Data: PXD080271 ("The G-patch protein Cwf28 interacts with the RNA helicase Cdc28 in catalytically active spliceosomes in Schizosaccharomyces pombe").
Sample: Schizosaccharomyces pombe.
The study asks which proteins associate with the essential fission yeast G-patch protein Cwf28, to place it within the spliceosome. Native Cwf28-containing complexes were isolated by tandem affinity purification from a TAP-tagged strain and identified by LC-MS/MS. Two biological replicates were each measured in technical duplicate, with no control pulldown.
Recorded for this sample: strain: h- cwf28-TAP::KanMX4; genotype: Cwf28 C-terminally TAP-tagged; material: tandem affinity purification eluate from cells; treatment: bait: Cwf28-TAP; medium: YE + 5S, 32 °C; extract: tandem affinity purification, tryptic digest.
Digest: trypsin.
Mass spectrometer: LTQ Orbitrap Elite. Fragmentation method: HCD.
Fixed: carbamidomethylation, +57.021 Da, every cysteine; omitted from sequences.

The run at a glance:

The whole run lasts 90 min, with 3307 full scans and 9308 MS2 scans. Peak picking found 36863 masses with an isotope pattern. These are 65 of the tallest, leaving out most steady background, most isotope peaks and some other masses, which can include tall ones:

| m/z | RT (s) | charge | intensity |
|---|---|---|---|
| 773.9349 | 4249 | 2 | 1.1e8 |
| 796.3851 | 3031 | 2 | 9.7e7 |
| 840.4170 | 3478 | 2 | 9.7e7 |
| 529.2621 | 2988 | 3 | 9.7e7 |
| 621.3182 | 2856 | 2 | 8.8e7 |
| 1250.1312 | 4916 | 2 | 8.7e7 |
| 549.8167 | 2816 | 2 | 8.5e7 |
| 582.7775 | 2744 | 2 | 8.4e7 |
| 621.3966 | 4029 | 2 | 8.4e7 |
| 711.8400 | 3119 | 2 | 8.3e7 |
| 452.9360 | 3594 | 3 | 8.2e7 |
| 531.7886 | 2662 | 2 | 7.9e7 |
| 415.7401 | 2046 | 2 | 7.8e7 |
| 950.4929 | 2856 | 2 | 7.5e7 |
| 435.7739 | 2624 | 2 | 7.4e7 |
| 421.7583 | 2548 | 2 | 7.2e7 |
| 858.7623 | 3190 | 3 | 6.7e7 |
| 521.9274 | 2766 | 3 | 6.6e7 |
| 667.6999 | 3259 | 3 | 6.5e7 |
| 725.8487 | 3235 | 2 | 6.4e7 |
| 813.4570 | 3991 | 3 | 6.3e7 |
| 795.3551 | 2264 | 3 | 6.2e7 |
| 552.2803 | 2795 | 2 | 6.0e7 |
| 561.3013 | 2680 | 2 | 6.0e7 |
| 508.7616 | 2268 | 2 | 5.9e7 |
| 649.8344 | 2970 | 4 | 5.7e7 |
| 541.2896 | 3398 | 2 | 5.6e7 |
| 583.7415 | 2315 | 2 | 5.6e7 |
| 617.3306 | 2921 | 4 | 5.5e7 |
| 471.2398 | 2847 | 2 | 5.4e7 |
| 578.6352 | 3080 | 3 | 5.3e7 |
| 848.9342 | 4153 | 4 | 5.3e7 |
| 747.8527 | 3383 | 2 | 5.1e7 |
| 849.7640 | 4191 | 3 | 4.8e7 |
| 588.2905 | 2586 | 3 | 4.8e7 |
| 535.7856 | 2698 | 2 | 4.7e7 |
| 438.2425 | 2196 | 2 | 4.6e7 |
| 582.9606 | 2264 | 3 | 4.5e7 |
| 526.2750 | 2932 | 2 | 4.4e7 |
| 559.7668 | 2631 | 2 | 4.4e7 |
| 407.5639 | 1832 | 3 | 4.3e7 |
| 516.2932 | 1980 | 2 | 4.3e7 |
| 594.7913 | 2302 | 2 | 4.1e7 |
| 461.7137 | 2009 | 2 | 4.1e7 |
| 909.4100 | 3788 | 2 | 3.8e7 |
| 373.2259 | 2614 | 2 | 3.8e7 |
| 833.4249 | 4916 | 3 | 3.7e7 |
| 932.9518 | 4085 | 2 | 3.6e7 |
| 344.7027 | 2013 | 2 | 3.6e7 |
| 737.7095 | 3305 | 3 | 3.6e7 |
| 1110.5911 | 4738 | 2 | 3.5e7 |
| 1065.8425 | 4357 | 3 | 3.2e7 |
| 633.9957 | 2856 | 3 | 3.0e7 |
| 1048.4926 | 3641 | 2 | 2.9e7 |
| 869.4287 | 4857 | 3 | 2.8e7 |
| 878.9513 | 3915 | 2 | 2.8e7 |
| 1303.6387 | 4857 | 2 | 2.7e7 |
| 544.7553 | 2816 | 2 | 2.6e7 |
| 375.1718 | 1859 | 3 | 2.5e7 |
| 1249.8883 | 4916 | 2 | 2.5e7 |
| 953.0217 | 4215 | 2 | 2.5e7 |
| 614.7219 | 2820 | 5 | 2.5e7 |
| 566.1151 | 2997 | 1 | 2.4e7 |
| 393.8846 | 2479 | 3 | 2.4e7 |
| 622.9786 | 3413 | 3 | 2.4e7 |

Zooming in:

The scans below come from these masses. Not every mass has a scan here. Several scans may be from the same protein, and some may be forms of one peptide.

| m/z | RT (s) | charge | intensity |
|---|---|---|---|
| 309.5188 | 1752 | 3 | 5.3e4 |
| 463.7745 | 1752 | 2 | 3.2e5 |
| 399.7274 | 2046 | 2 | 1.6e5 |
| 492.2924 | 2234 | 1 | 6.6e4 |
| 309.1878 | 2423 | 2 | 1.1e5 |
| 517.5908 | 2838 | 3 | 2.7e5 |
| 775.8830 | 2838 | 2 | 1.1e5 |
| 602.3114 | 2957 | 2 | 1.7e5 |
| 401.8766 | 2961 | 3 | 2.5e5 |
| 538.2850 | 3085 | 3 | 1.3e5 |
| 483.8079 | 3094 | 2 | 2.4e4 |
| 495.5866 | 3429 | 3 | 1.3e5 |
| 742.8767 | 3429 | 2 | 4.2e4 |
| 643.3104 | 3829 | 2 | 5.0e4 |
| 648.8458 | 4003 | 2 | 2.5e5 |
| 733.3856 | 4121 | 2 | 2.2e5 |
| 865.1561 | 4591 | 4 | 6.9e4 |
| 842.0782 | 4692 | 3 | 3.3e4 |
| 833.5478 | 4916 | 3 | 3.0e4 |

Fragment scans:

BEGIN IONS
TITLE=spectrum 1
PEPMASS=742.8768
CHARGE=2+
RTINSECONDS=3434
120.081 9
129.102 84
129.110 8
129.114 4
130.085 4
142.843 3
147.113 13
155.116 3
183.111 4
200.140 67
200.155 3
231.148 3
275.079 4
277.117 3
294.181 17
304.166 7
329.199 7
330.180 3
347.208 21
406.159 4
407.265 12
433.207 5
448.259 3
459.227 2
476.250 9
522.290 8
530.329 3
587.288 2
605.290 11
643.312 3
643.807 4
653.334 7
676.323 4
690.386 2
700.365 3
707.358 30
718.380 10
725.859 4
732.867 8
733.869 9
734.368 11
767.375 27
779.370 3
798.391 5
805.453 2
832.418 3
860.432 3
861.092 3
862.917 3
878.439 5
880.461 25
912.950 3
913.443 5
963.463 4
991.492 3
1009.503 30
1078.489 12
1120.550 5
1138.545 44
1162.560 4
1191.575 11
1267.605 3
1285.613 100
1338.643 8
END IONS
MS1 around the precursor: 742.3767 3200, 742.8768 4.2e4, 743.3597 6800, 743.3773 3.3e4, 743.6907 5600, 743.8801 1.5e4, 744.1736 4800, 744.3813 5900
Assigned peaks:
y1 +K 147.113
y2 +F 294.181
y3 +L 407.265
y4 +D 522.290
y5 +M 653.334
y6 +N 767.375
y7 +I 880.461
y8 +E 1009.503
y9 +E 1138.545
y10 +F 1285.613
y10^2 643.312
y11^2 +K 707.358
b2 +AK 200.140
b3 +F 347.208
b4 +E 476.250
b5 +E 605.290
b6 +I 718.380
b7 +N 832.418
b8 +M 963.463
b9 +D 1078.489
b10 +L 1191.575
b11 +F 1338.643
y1-H2O 129.102
y1-NH3 130.085
y8-H2O 991.492
y10-H2O 1267.605
b2-NH3 183.111
b3-H2O 329.199
b3-NH3 330.180
b4-NH3 459.227
b5-H2O 587.288
b6-H2O 700.365
a6 690.386
precursor-H2O^2 733.869
precursor-NH3^2 734.368
int FE 277.117
int FEE 406.159
imm(F) 120.081
y10^2 iso1 643.807
Best match: AKFEEINMDLFK [very high, 99%]

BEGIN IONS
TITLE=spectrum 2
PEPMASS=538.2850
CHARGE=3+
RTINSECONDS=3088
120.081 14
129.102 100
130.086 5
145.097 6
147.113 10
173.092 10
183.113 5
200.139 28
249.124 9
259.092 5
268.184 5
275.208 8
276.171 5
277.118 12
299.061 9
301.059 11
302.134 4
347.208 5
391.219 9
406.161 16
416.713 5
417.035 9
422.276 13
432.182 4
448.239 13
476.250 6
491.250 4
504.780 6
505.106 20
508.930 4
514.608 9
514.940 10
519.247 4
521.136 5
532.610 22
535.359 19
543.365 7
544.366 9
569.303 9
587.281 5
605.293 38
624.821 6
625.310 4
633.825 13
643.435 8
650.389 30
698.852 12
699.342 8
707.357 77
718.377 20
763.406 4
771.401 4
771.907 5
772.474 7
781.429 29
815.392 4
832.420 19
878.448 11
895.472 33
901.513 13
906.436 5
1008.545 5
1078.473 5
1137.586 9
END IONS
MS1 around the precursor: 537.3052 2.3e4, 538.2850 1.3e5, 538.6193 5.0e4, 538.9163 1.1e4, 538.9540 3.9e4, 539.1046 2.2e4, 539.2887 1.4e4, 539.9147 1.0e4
Compared with scan 1, the neutral mass is about 128.09 Da heavier. Recurring here: that scan's b2, b3, b4, b5, b6, b7 and y1. Shifted by that mass: scan 1's y2 to 422.276 (y3 here), y3 to 535.359 (y4 here), y4 to 650.389 (y5 here), y5 to 781.429 (y6 here), y6 to 895.472 (y7 here).
Assigned peaks:
y1 +K 147.113
y2 +K 275.208
y3 +F 422.276
y4 +L 535.359
y4^2 268.184
y5 +D 650.389
y6 +M 781.429
y6^2 391.219
y7 +N 895.472
y7^2 448.239
y8^2 +I 504.780
y9^2 +E 569.303
y10^2 +E 633.825
y11^2 +F 707.357
y12^2 +K 771.401
y12^3 514.608
b2 +AK 200.139
b3 +F 347.208
b4 +E 476.250
b5 +E 605.293
b6 +I 718.377
b7 +N 832.420
b7^2 416.713
y1-H2O 129.102
y1-NH3 130.086
y7-NH3 878.448
y10-H2O^2 624.821
y10-NH3^2 625.310
y11-NH3^2 698.852
b2-NH3 183.113
b5-H2O 587.281
b7-NH3 815.392
precursor-NH3^3 532.610
int FE-CO 249.124
int EE 259.092
int KF 276.171
int FE 277.118
int FEE 406.161
int FEEI 519.247
imm(F) 120.081
y12^3 iso1 514.940
y12^2 iso1 771.907
Best match: AKFEEINMDLFKK [very high, 99%]

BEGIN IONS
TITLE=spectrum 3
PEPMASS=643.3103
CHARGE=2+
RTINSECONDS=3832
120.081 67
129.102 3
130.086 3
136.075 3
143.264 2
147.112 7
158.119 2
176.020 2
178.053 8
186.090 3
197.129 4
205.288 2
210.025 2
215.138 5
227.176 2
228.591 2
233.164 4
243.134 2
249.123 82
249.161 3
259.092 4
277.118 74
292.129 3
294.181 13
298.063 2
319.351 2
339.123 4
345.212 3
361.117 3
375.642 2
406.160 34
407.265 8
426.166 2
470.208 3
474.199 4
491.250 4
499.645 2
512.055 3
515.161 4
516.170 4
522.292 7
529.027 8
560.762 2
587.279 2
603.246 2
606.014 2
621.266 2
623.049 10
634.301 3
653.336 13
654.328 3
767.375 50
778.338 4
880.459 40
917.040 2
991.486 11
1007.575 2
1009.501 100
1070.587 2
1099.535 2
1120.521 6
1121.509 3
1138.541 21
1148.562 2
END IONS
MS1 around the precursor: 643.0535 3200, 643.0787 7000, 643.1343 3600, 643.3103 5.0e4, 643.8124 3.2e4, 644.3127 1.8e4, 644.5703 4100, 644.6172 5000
Against scan 1, this peptide measures about 199.13 Da lighter. The peaks in common include scan 1's y2, y3, y4, y5, y6, y7, y8 and y9. Moved by the same mass: that scan's b4 to 277.118 (b2 here), b5 to 406.160 (b3 here).
Assigned peaks:
y1 +K 147.112
y2 +F 294.181
y3 +L 407.265
y4 +D 522.292
y5 +M 653.336
y6 +N 767.375
y7 +I 880.459
y8 +E 1009.501
y9 +E 1138.541
b2 +FE 277.118
b3 +E 406.160
y1-H2O 129.102
y1-NH3 130.086
y8-H2O 991.486
a2 249.123
precursor-H2O^2 634.301
int EI-CO 215.138
int EI 243.134
int EE 259.092
int NMD 361.117
int INMD 474.199
imm(F) 120.081
Best match: FEEINMDLFK [very high, 99%]

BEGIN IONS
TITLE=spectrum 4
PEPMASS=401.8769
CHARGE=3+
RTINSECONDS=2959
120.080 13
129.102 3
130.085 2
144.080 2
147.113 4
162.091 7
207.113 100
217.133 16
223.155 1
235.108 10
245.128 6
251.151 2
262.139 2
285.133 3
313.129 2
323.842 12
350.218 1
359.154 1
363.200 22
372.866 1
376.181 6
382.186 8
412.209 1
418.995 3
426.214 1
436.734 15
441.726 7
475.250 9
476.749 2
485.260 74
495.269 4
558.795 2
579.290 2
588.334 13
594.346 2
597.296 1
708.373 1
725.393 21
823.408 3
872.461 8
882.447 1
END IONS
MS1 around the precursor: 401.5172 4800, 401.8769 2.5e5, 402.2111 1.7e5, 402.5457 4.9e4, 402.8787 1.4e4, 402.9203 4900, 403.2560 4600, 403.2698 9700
Assigned peaks:
y1 +K 147.113
y2 +D 262.139
y3 +N 376.181
y4 +V 475.250
y5 +I 588.334
y6 +H 725.393
y6^2 363.200
y7 +F 872.461
y7^2 436.734
y8^2 +P 485.260
y8^3 323.842
y9^2 +F 558.795
y9^3 372.866
b2 +SF 235.108
y1-H2O 129.102
y1-NH3 130.085
y3-NH3 359.154
y6-NH3 708.373
y8-NH3^2 476.749
a2 207.113
int FP-CO 217.133
int HI-CO 223.155
int FP 245.128
int HI 251.151
int FH 285.133
int HIV 350.218
int PFH 382.186
int PFHI 495.269
imm(F) 120.080
Best match: SFPFHIVNDK [very high, 99%]

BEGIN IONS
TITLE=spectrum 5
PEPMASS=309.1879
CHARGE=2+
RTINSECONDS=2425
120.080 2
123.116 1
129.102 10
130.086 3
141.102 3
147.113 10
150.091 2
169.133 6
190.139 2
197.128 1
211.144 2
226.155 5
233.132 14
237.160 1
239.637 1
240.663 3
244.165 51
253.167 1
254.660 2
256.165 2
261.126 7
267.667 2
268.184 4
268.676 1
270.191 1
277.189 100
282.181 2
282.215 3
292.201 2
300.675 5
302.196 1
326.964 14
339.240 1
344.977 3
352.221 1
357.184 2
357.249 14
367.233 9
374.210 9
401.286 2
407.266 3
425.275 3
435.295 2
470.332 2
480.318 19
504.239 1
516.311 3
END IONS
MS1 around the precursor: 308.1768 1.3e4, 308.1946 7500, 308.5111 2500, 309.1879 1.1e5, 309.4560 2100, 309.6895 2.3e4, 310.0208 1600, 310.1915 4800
Assigned peaks: nothing assigned
Best match: no confident match

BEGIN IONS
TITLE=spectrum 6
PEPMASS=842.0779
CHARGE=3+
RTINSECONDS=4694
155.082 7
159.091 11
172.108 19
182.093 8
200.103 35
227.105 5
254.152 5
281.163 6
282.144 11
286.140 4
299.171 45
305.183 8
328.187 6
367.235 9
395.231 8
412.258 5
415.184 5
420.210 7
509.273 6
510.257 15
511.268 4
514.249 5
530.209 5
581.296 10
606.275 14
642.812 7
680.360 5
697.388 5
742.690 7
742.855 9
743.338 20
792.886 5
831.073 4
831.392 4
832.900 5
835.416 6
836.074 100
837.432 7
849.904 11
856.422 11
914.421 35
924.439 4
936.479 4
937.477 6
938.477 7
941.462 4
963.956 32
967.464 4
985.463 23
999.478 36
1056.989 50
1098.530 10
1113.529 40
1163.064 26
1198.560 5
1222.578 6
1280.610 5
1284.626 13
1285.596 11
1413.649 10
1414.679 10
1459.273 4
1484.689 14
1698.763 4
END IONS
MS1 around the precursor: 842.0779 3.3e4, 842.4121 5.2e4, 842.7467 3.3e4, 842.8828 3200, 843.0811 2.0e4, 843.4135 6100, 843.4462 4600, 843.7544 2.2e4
Assigned peaks:
y3 +ASK 305.183
y4 +D 420.210
y6 +GE 606.275
y7 +H 743.338
y8 +I 856.422
y9 +E 985.463
y10 +L 1098.530
y11 +W 1284.626
y11^2 642.812
y12 +E 1413.649
y13 +A 1484.689
y13^2 742.855
y15^2 +DV 849.904
y16^2 +E 914.421
y17^2 +V 963.956
y18^2 +A 999.478
y19^2 +D 1056.989
y20^2 +L 1113.529
y20^3 742.690
y21^2 +V 1163.064
b2 +QA 200.103
b3 +V 299.171
b4 +L 412.258
b7 +DAV 697.388
b9 +ED 941.462
y9-H2O 967.464
b2-H2O 182.093
b3-H2O 281.163
b3-NH3 282.144
b4-NH3 395.231
b5-H2O 509.273
b5-NH3 510.257
b6-NH3 581.296
b7-NH3 680.360
b9-NH3 924.439
b12-H2O 1222.578
a2 172.108
precursor-H2O^3 836.074
int DAV 286.140
int VLD 328.187
int DAVE 415.184
imm(W) 159.091
Best match: QAVLDAVEDVAEWLEIHGEDASK [very high, 99%]

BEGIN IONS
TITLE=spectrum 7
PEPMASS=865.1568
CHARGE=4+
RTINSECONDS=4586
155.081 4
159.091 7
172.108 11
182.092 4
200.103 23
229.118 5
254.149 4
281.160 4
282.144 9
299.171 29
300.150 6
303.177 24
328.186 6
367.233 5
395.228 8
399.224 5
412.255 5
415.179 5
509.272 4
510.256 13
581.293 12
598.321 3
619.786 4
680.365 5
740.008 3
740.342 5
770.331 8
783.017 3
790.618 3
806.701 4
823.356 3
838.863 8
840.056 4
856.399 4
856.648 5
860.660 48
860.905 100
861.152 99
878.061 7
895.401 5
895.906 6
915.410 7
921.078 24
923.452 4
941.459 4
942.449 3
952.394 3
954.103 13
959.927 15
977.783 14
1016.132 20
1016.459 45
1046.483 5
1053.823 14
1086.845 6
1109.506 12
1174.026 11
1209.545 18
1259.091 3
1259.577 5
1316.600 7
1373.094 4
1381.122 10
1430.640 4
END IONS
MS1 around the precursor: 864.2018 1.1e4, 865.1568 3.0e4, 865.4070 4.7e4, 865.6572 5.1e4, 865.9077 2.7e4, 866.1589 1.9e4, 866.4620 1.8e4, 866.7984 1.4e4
Compared with scan 6, the neutral mass is about 933.39 Da heavier. Recurring here: that scan's b2, b3, b4 and b9. Shifted by that mass, divided by the ion's charge: that scan's y11^2 to 1109.506 (y18^2 here), y13^2 to 1209.545 (y20^2 here), y15^2 to 1316.600 (y22^2 here), y16^2 to 1381.122 (y23^2 here), y17^2 to 1430.640 (y24^2 here).
Assigned peaks:
y2 +QR 303.177
y6 823.356
y7 +E 952.394
y10^2 +ASK 619.786
y13^2 +GED 770.331
y14^2 +H 838.863
y15^2 +I 895.401
y16^2 +E 959.927
y17^2 +L 1016.459
y18^2 +W 1109.506
y18^3 740.008
y19^2 +E 1174.026
y19^3 783.017
y20^2 +A 1209.545
y20^3 806.701
y21^2 +V 1259.091
y22^2 +D 1316.600
y22^3 878.061
y23^2 +E 1381.122
y23^3 921.078
y24^2 +V 1430.640
y24^3 954.103
y25^3 +A 977.783
y26^3 +D 1016.132
y27^3 +L 1053.823
y27^4 790.618
y28^3 +V 1086.845
b2 +QA 200.103
b3 +V 299.171
b4 +L 412.255
b6 +DA 598.321
b9 +VED 941.459
b2-H2O 182.092
b3-H2O 281.160
b3-NH3 282.144
b4-NH3 395.228
b5-H2O 509.272
b5-NH3 510.256
b6-NH3 581.293
b7-NH3 680.365
b9-H2O 923.452
a2 172.108
precursor-H2O^4 860.660
precursor-NH3^4 860.905
int LD 229.118
int VLD 328.186
int AVLD 399.224
int DAVE 415.179
imm(W) 159.091
y18^3 iso1 740.342
precursor-NH3^4 iso1 861.152
y15^2 iso1 895.906
Best match: QAVLDAVEDVAEWLEIHGEDASKEEFEDQR [very high, 99%]

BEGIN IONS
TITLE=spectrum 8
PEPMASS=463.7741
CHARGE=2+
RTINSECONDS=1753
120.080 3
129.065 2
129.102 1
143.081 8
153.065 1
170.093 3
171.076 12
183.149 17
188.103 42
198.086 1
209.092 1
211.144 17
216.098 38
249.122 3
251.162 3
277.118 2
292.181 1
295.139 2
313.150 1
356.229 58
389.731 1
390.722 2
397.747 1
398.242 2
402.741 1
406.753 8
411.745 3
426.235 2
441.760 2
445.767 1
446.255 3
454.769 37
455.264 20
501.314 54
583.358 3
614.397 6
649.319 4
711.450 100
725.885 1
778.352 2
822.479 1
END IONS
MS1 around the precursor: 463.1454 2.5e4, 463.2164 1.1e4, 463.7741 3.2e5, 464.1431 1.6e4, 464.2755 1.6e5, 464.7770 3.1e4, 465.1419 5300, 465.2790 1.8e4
Assigned peaks:
y4 501.314
y4^2 251.162
y5 +I 614.397
y6 +P 711.450
y6^2 356.229
y7^2 +T 406.753
b2 +NT 216.098
b3 +P 313.150
b4 +I 426.235
b7^2 +PTR 390.722
y1-H2O 129.102
y7-H2O^2 397.747
y7-NH3^2 398.242
b2-H2O 198.086
b3-H2O 295.139
a2 188.103
precursor-H2O^2 454.769
precursor-NH3^2 455.264
int PI-CO 183.149
int PI 211.144
Best match: NTPIPTRK [very high, 99%]

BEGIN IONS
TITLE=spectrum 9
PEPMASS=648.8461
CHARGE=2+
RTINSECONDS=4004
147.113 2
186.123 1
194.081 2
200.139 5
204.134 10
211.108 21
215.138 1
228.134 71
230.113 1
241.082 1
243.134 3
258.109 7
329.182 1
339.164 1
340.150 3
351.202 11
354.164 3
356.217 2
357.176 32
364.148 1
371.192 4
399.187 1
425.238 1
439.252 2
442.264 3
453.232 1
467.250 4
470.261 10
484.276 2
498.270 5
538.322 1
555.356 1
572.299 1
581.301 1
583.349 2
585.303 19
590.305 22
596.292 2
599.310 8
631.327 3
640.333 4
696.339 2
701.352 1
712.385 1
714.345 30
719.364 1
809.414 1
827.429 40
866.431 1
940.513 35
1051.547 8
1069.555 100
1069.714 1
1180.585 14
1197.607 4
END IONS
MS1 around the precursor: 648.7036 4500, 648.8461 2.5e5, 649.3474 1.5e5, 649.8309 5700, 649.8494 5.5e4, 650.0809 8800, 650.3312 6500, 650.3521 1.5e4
Assigned peaks:
y1 +K 147.113
y2 +G 204.134
y3 +F 351.202
y4 +F 498.270
y5 +S 585.303
y6 +E 714.345
y7 +L 827.429
y8 +L 940.513
y9 +E 1069.555
y10 +Q 1197.607
y10^2 599.310
b2 +VQ 228.134
b3 +E 357.176
b4 +L 470.261
b5 +L 583.349
b6 +E 712.385
y2-H2O 186.123
y6-H2O 696.339
y7-H2O 809.414
y9-H2O 1051.547
y10-NH3 1180.585
y10-H2O^2 590.305
b2-NH3 211.108
b3-H2O 339.164
b3-NH3 340.150
b4-NH3 453.232
a2 200.139
a3 329.182
a4 442.264
precursor-NH3^2 640.333
int EL-CO 215.138
int QE-CO 230.113
int EL 243.134
int QE 258.109
int ELL 356.217
int ESF 364.148
int QEL 371.192
int QELL 484.276
Best match: VQELLESFFGK [very high, 99%]

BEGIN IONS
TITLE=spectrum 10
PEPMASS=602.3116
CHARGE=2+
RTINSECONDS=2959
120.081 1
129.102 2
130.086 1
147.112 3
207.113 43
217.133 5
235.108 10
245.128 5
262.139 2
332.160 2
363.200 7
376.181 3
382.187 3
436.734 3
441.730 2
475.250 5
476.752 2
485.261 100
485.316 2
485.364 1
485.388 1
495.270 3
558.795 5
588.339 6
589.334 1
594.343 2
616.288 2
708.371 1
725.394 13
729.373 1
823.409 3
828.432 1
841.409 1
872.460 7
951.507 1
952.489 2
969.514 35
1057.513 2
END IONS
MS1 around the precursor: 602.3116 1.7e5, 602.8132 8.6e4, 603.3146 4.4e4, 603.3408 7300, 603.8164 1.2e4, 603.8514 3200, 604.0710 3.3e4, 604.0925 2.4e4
The same neutral mass as scan 4, at another charge and at about the same time. Recurring here: scan 4's y4, y5, y6, y6^2, y7, y7^2, y8^2 and y9^2.
Assigned peaks:
y1 +K 147.112
y2 +D 262.139
y3 +N 376.181
y4 +V 475.250
y5 +I 588.339
y6 +H 725.394
y6^2 363.200
y7 +F 872.460
y7^2 436.734
y8 +P 969.514
y8^2 485.261
y9^2 +F 558.795
b2 +SF 235.108
b3 +P 332.160
b5 +FH 616.288
b6 +I 729.373
b7 +V 828.432
b9 +ND 1057.513
y1-H2O 129.102
y1-NH3 130.086
y6-NH3 708.371
y8-H2O 951.507
y8-NH3 952.489
y8-NH3^2 476.752
a2 207.113
int FP-CO 217.133
int FP 245.128
int PFH 382.187
int PFHI 495.270
int PFHIV 594.343
imm(F) 120.081
Best match: SFPFHIVNDK [very high, 99%]

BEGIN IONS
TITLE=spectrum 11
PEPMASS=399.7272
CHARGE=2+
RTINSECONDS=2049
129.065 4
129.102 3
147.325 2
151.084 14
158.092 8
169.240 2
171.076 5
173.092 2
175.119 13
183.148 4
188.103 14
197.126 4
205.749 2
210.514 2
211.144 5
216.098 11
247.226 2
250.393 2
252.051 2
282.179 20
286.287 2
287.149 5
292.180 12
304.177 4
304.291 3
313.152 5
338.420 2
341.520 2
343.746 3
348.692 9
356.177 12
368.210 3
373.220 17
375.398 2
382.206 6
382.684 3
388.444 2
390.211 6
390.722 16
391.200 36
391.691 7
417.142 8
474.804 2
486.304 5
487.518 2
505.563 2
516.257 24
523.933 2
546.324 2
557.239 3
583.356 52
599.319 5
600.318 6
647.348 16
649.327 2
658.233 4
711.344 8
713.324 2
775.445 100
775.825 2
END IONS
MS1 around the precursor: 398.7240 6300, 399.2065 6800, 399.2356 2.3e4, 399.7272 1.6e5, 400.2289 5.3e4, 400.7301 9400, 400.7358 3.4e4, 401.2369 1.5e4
Against scan 8, the neutral mass is about 128.09 Da lighter. The peaks in common include that scan's b2 and b3. Moved by the same mass, divided by the ion's charge: scan 8's y4 to 373.220 (y3 here), y5 to 486.304 (y4 here), y6 to 583.356 (y5 here), y6^2 to 292.180 (y5^2 here).
Assigned peaks:
y1 +R 175.119
y3 +PT 373.220
y4 +I 486.304
y5 +P 583.356
y5^2 292.180
b2 +NT 216.098
b3 +P 313.152
y1-NH3 158.092
a2 188.103
precursor-H2O^2 390.722
Best match: NTPIPTR [moderate, 80%]

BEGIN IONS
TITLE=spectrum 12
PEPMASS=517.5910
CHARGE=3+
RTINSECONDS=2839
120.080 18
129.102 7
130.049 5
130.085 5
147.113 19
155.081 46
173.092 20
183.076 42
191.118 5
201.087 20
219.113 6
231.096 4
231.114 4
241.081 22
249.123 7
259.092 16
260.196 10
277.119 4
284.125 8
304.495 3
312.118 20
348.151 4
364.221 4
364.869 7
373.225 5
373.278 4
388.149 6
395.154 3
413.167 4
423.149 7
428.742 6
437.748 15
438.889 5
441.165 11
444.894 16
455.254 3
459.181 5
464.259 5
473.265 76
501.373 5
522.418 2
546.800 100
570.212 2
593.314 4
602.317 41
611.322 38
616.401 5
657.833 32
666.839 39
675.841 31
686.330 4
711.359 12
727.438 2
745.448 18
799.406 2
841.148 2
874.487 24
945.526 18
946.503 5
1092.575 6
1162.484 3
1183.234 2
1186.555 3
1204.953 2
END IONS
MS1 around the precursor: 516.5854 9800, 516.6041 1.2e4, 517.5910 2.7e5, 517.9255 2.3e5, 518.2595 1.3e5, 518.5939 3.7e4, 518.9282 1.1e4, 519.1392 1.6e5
Assigned peaks:
y1 +K 147.113
y2 +L 260.196
y3 +I 373.278
y4 +K 501.373
y5 +D 616.401
y6 +E 745.448
y6^2 373.225
y7 +E 874.487
y7^2 437.748
y8 +A 945.526
y8^2 473.265
y9^2 +F 546.800
y10^2 +E 611.322
y11^2 +E 675.841
y12^2 +A 711.359
b2 +EA 201.087
y1-H2O 129.102
y1-NH3 130.085
y6-H2O 727.438
y6-H2O^2 364.221
y7-H2O^2 428.742
y8-H2O^2 464.259
y10-H2O^2 602.317
y11-H2O^2 666.839
b2-H2O 183.076
b3-H2O 312.118
b4-H2O 441.165
a2 173.092
int FA-CO 191.118
int FA 219.113
int EE-CO 231.096
int EE-H2O 241.081
int EF-CO 249.123
int EE 259.092
int EF 277.119
imm(F) 120.080
Best match: EAEEFAEEDKILK [very high, 99%]

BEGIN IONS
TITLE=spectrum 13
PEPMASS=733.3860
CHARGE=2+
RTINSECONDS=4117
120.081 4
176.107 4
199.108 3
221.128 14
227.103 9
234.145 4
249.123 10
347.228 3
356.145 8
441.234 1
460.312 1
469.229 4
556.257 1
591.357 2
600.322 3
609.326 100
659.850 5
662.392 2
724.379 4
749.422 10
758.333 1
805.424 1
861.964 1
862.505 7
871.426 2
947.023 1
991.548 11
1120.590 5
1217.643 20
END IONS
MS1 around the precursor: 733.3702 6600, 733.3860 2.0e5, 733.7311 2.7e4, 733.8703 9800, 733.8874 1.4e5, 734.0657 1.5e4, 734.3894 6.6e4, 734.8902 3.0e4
Assigned peaks:
y2 +SK 234.145
y3 +L 347.228
y4 +I 460.312
y5 +M 591.357
y6 +A 662.392
y7 +S 749.422
y8 +I 862.505
y9 +E 991.548
y10 +E 1120.590
y11 +P 1217.643
y11^2 609.326
y12^2 +T 659.850
b2 +FT 249.123
y11-H2O^2 600.322
a2 221.128
precursor-H2O^2 724.379
int TP 199.108
int PE 227.103
int PEE 356.145
int PEEI 469.229
int PEEIS 556.257
imm(F) 120.081
Best match: FTPEEISAMILSK [very high, 99%]

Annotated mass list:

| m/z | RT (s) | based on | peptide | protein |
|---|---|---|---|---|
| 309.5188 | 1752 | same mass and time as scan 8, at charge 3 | NTPIPTRK | bip1 |
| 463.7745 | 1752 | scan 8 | NTPIPTRK | bip1 |
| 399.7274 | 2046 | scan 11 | NTPIPTR (uncertain) | bip1, if the peptide is right |
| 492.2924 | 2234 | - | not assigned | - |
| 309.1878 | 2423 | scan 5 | not assigned | - |
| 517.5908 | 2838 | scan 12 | EAEEFAEEDKILK | bip1 |
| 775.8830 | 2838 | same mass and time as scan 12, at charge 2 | EAEEFAEEDKILK | bip1 |
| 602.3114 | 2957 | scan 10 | SFPFHIVNDK | bip1 |
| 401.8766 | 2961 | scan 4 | SFPFHIVNDK | bip1 |
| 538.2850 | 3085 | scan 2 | AKFEEINMDLFKK | bip1 |
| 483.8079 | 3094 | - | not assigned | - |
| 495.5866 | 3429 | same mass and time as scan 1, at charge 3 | AKFEEINMDLFK | bip1 |
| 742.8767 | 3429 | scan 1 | AKFEEINMDLFK | bip1 |
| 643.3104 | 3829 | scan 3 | FEEINMDLFK | bip1 |
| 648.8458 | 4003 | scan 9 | VQELLESFFGK | bip1 |
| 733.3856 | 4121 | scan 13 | FTPEEISAMILSK | bip1 |
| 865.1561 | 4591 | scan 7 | QAVLDAVEDVAEWLEIHGEDASKEEFEDQR | bip1 |
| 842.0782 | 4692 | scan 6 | QAVLDAVEDVAEWLEIHGEDASK | bip1 |
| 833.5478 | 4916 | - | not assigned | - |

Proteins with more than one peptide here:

- Scans 1, 2, 3, 4, 6, 7, 8, 9, 10, 12 and 13: 10 peptides of Endoplasmic reticulum chaperone BiP (bip1, P36604). These scans cover residues 120-129, 145-157, 330-342, 376-386, 444-451, 549-561 and 597-626 of its 663 residues. Scan 11 may belong here too.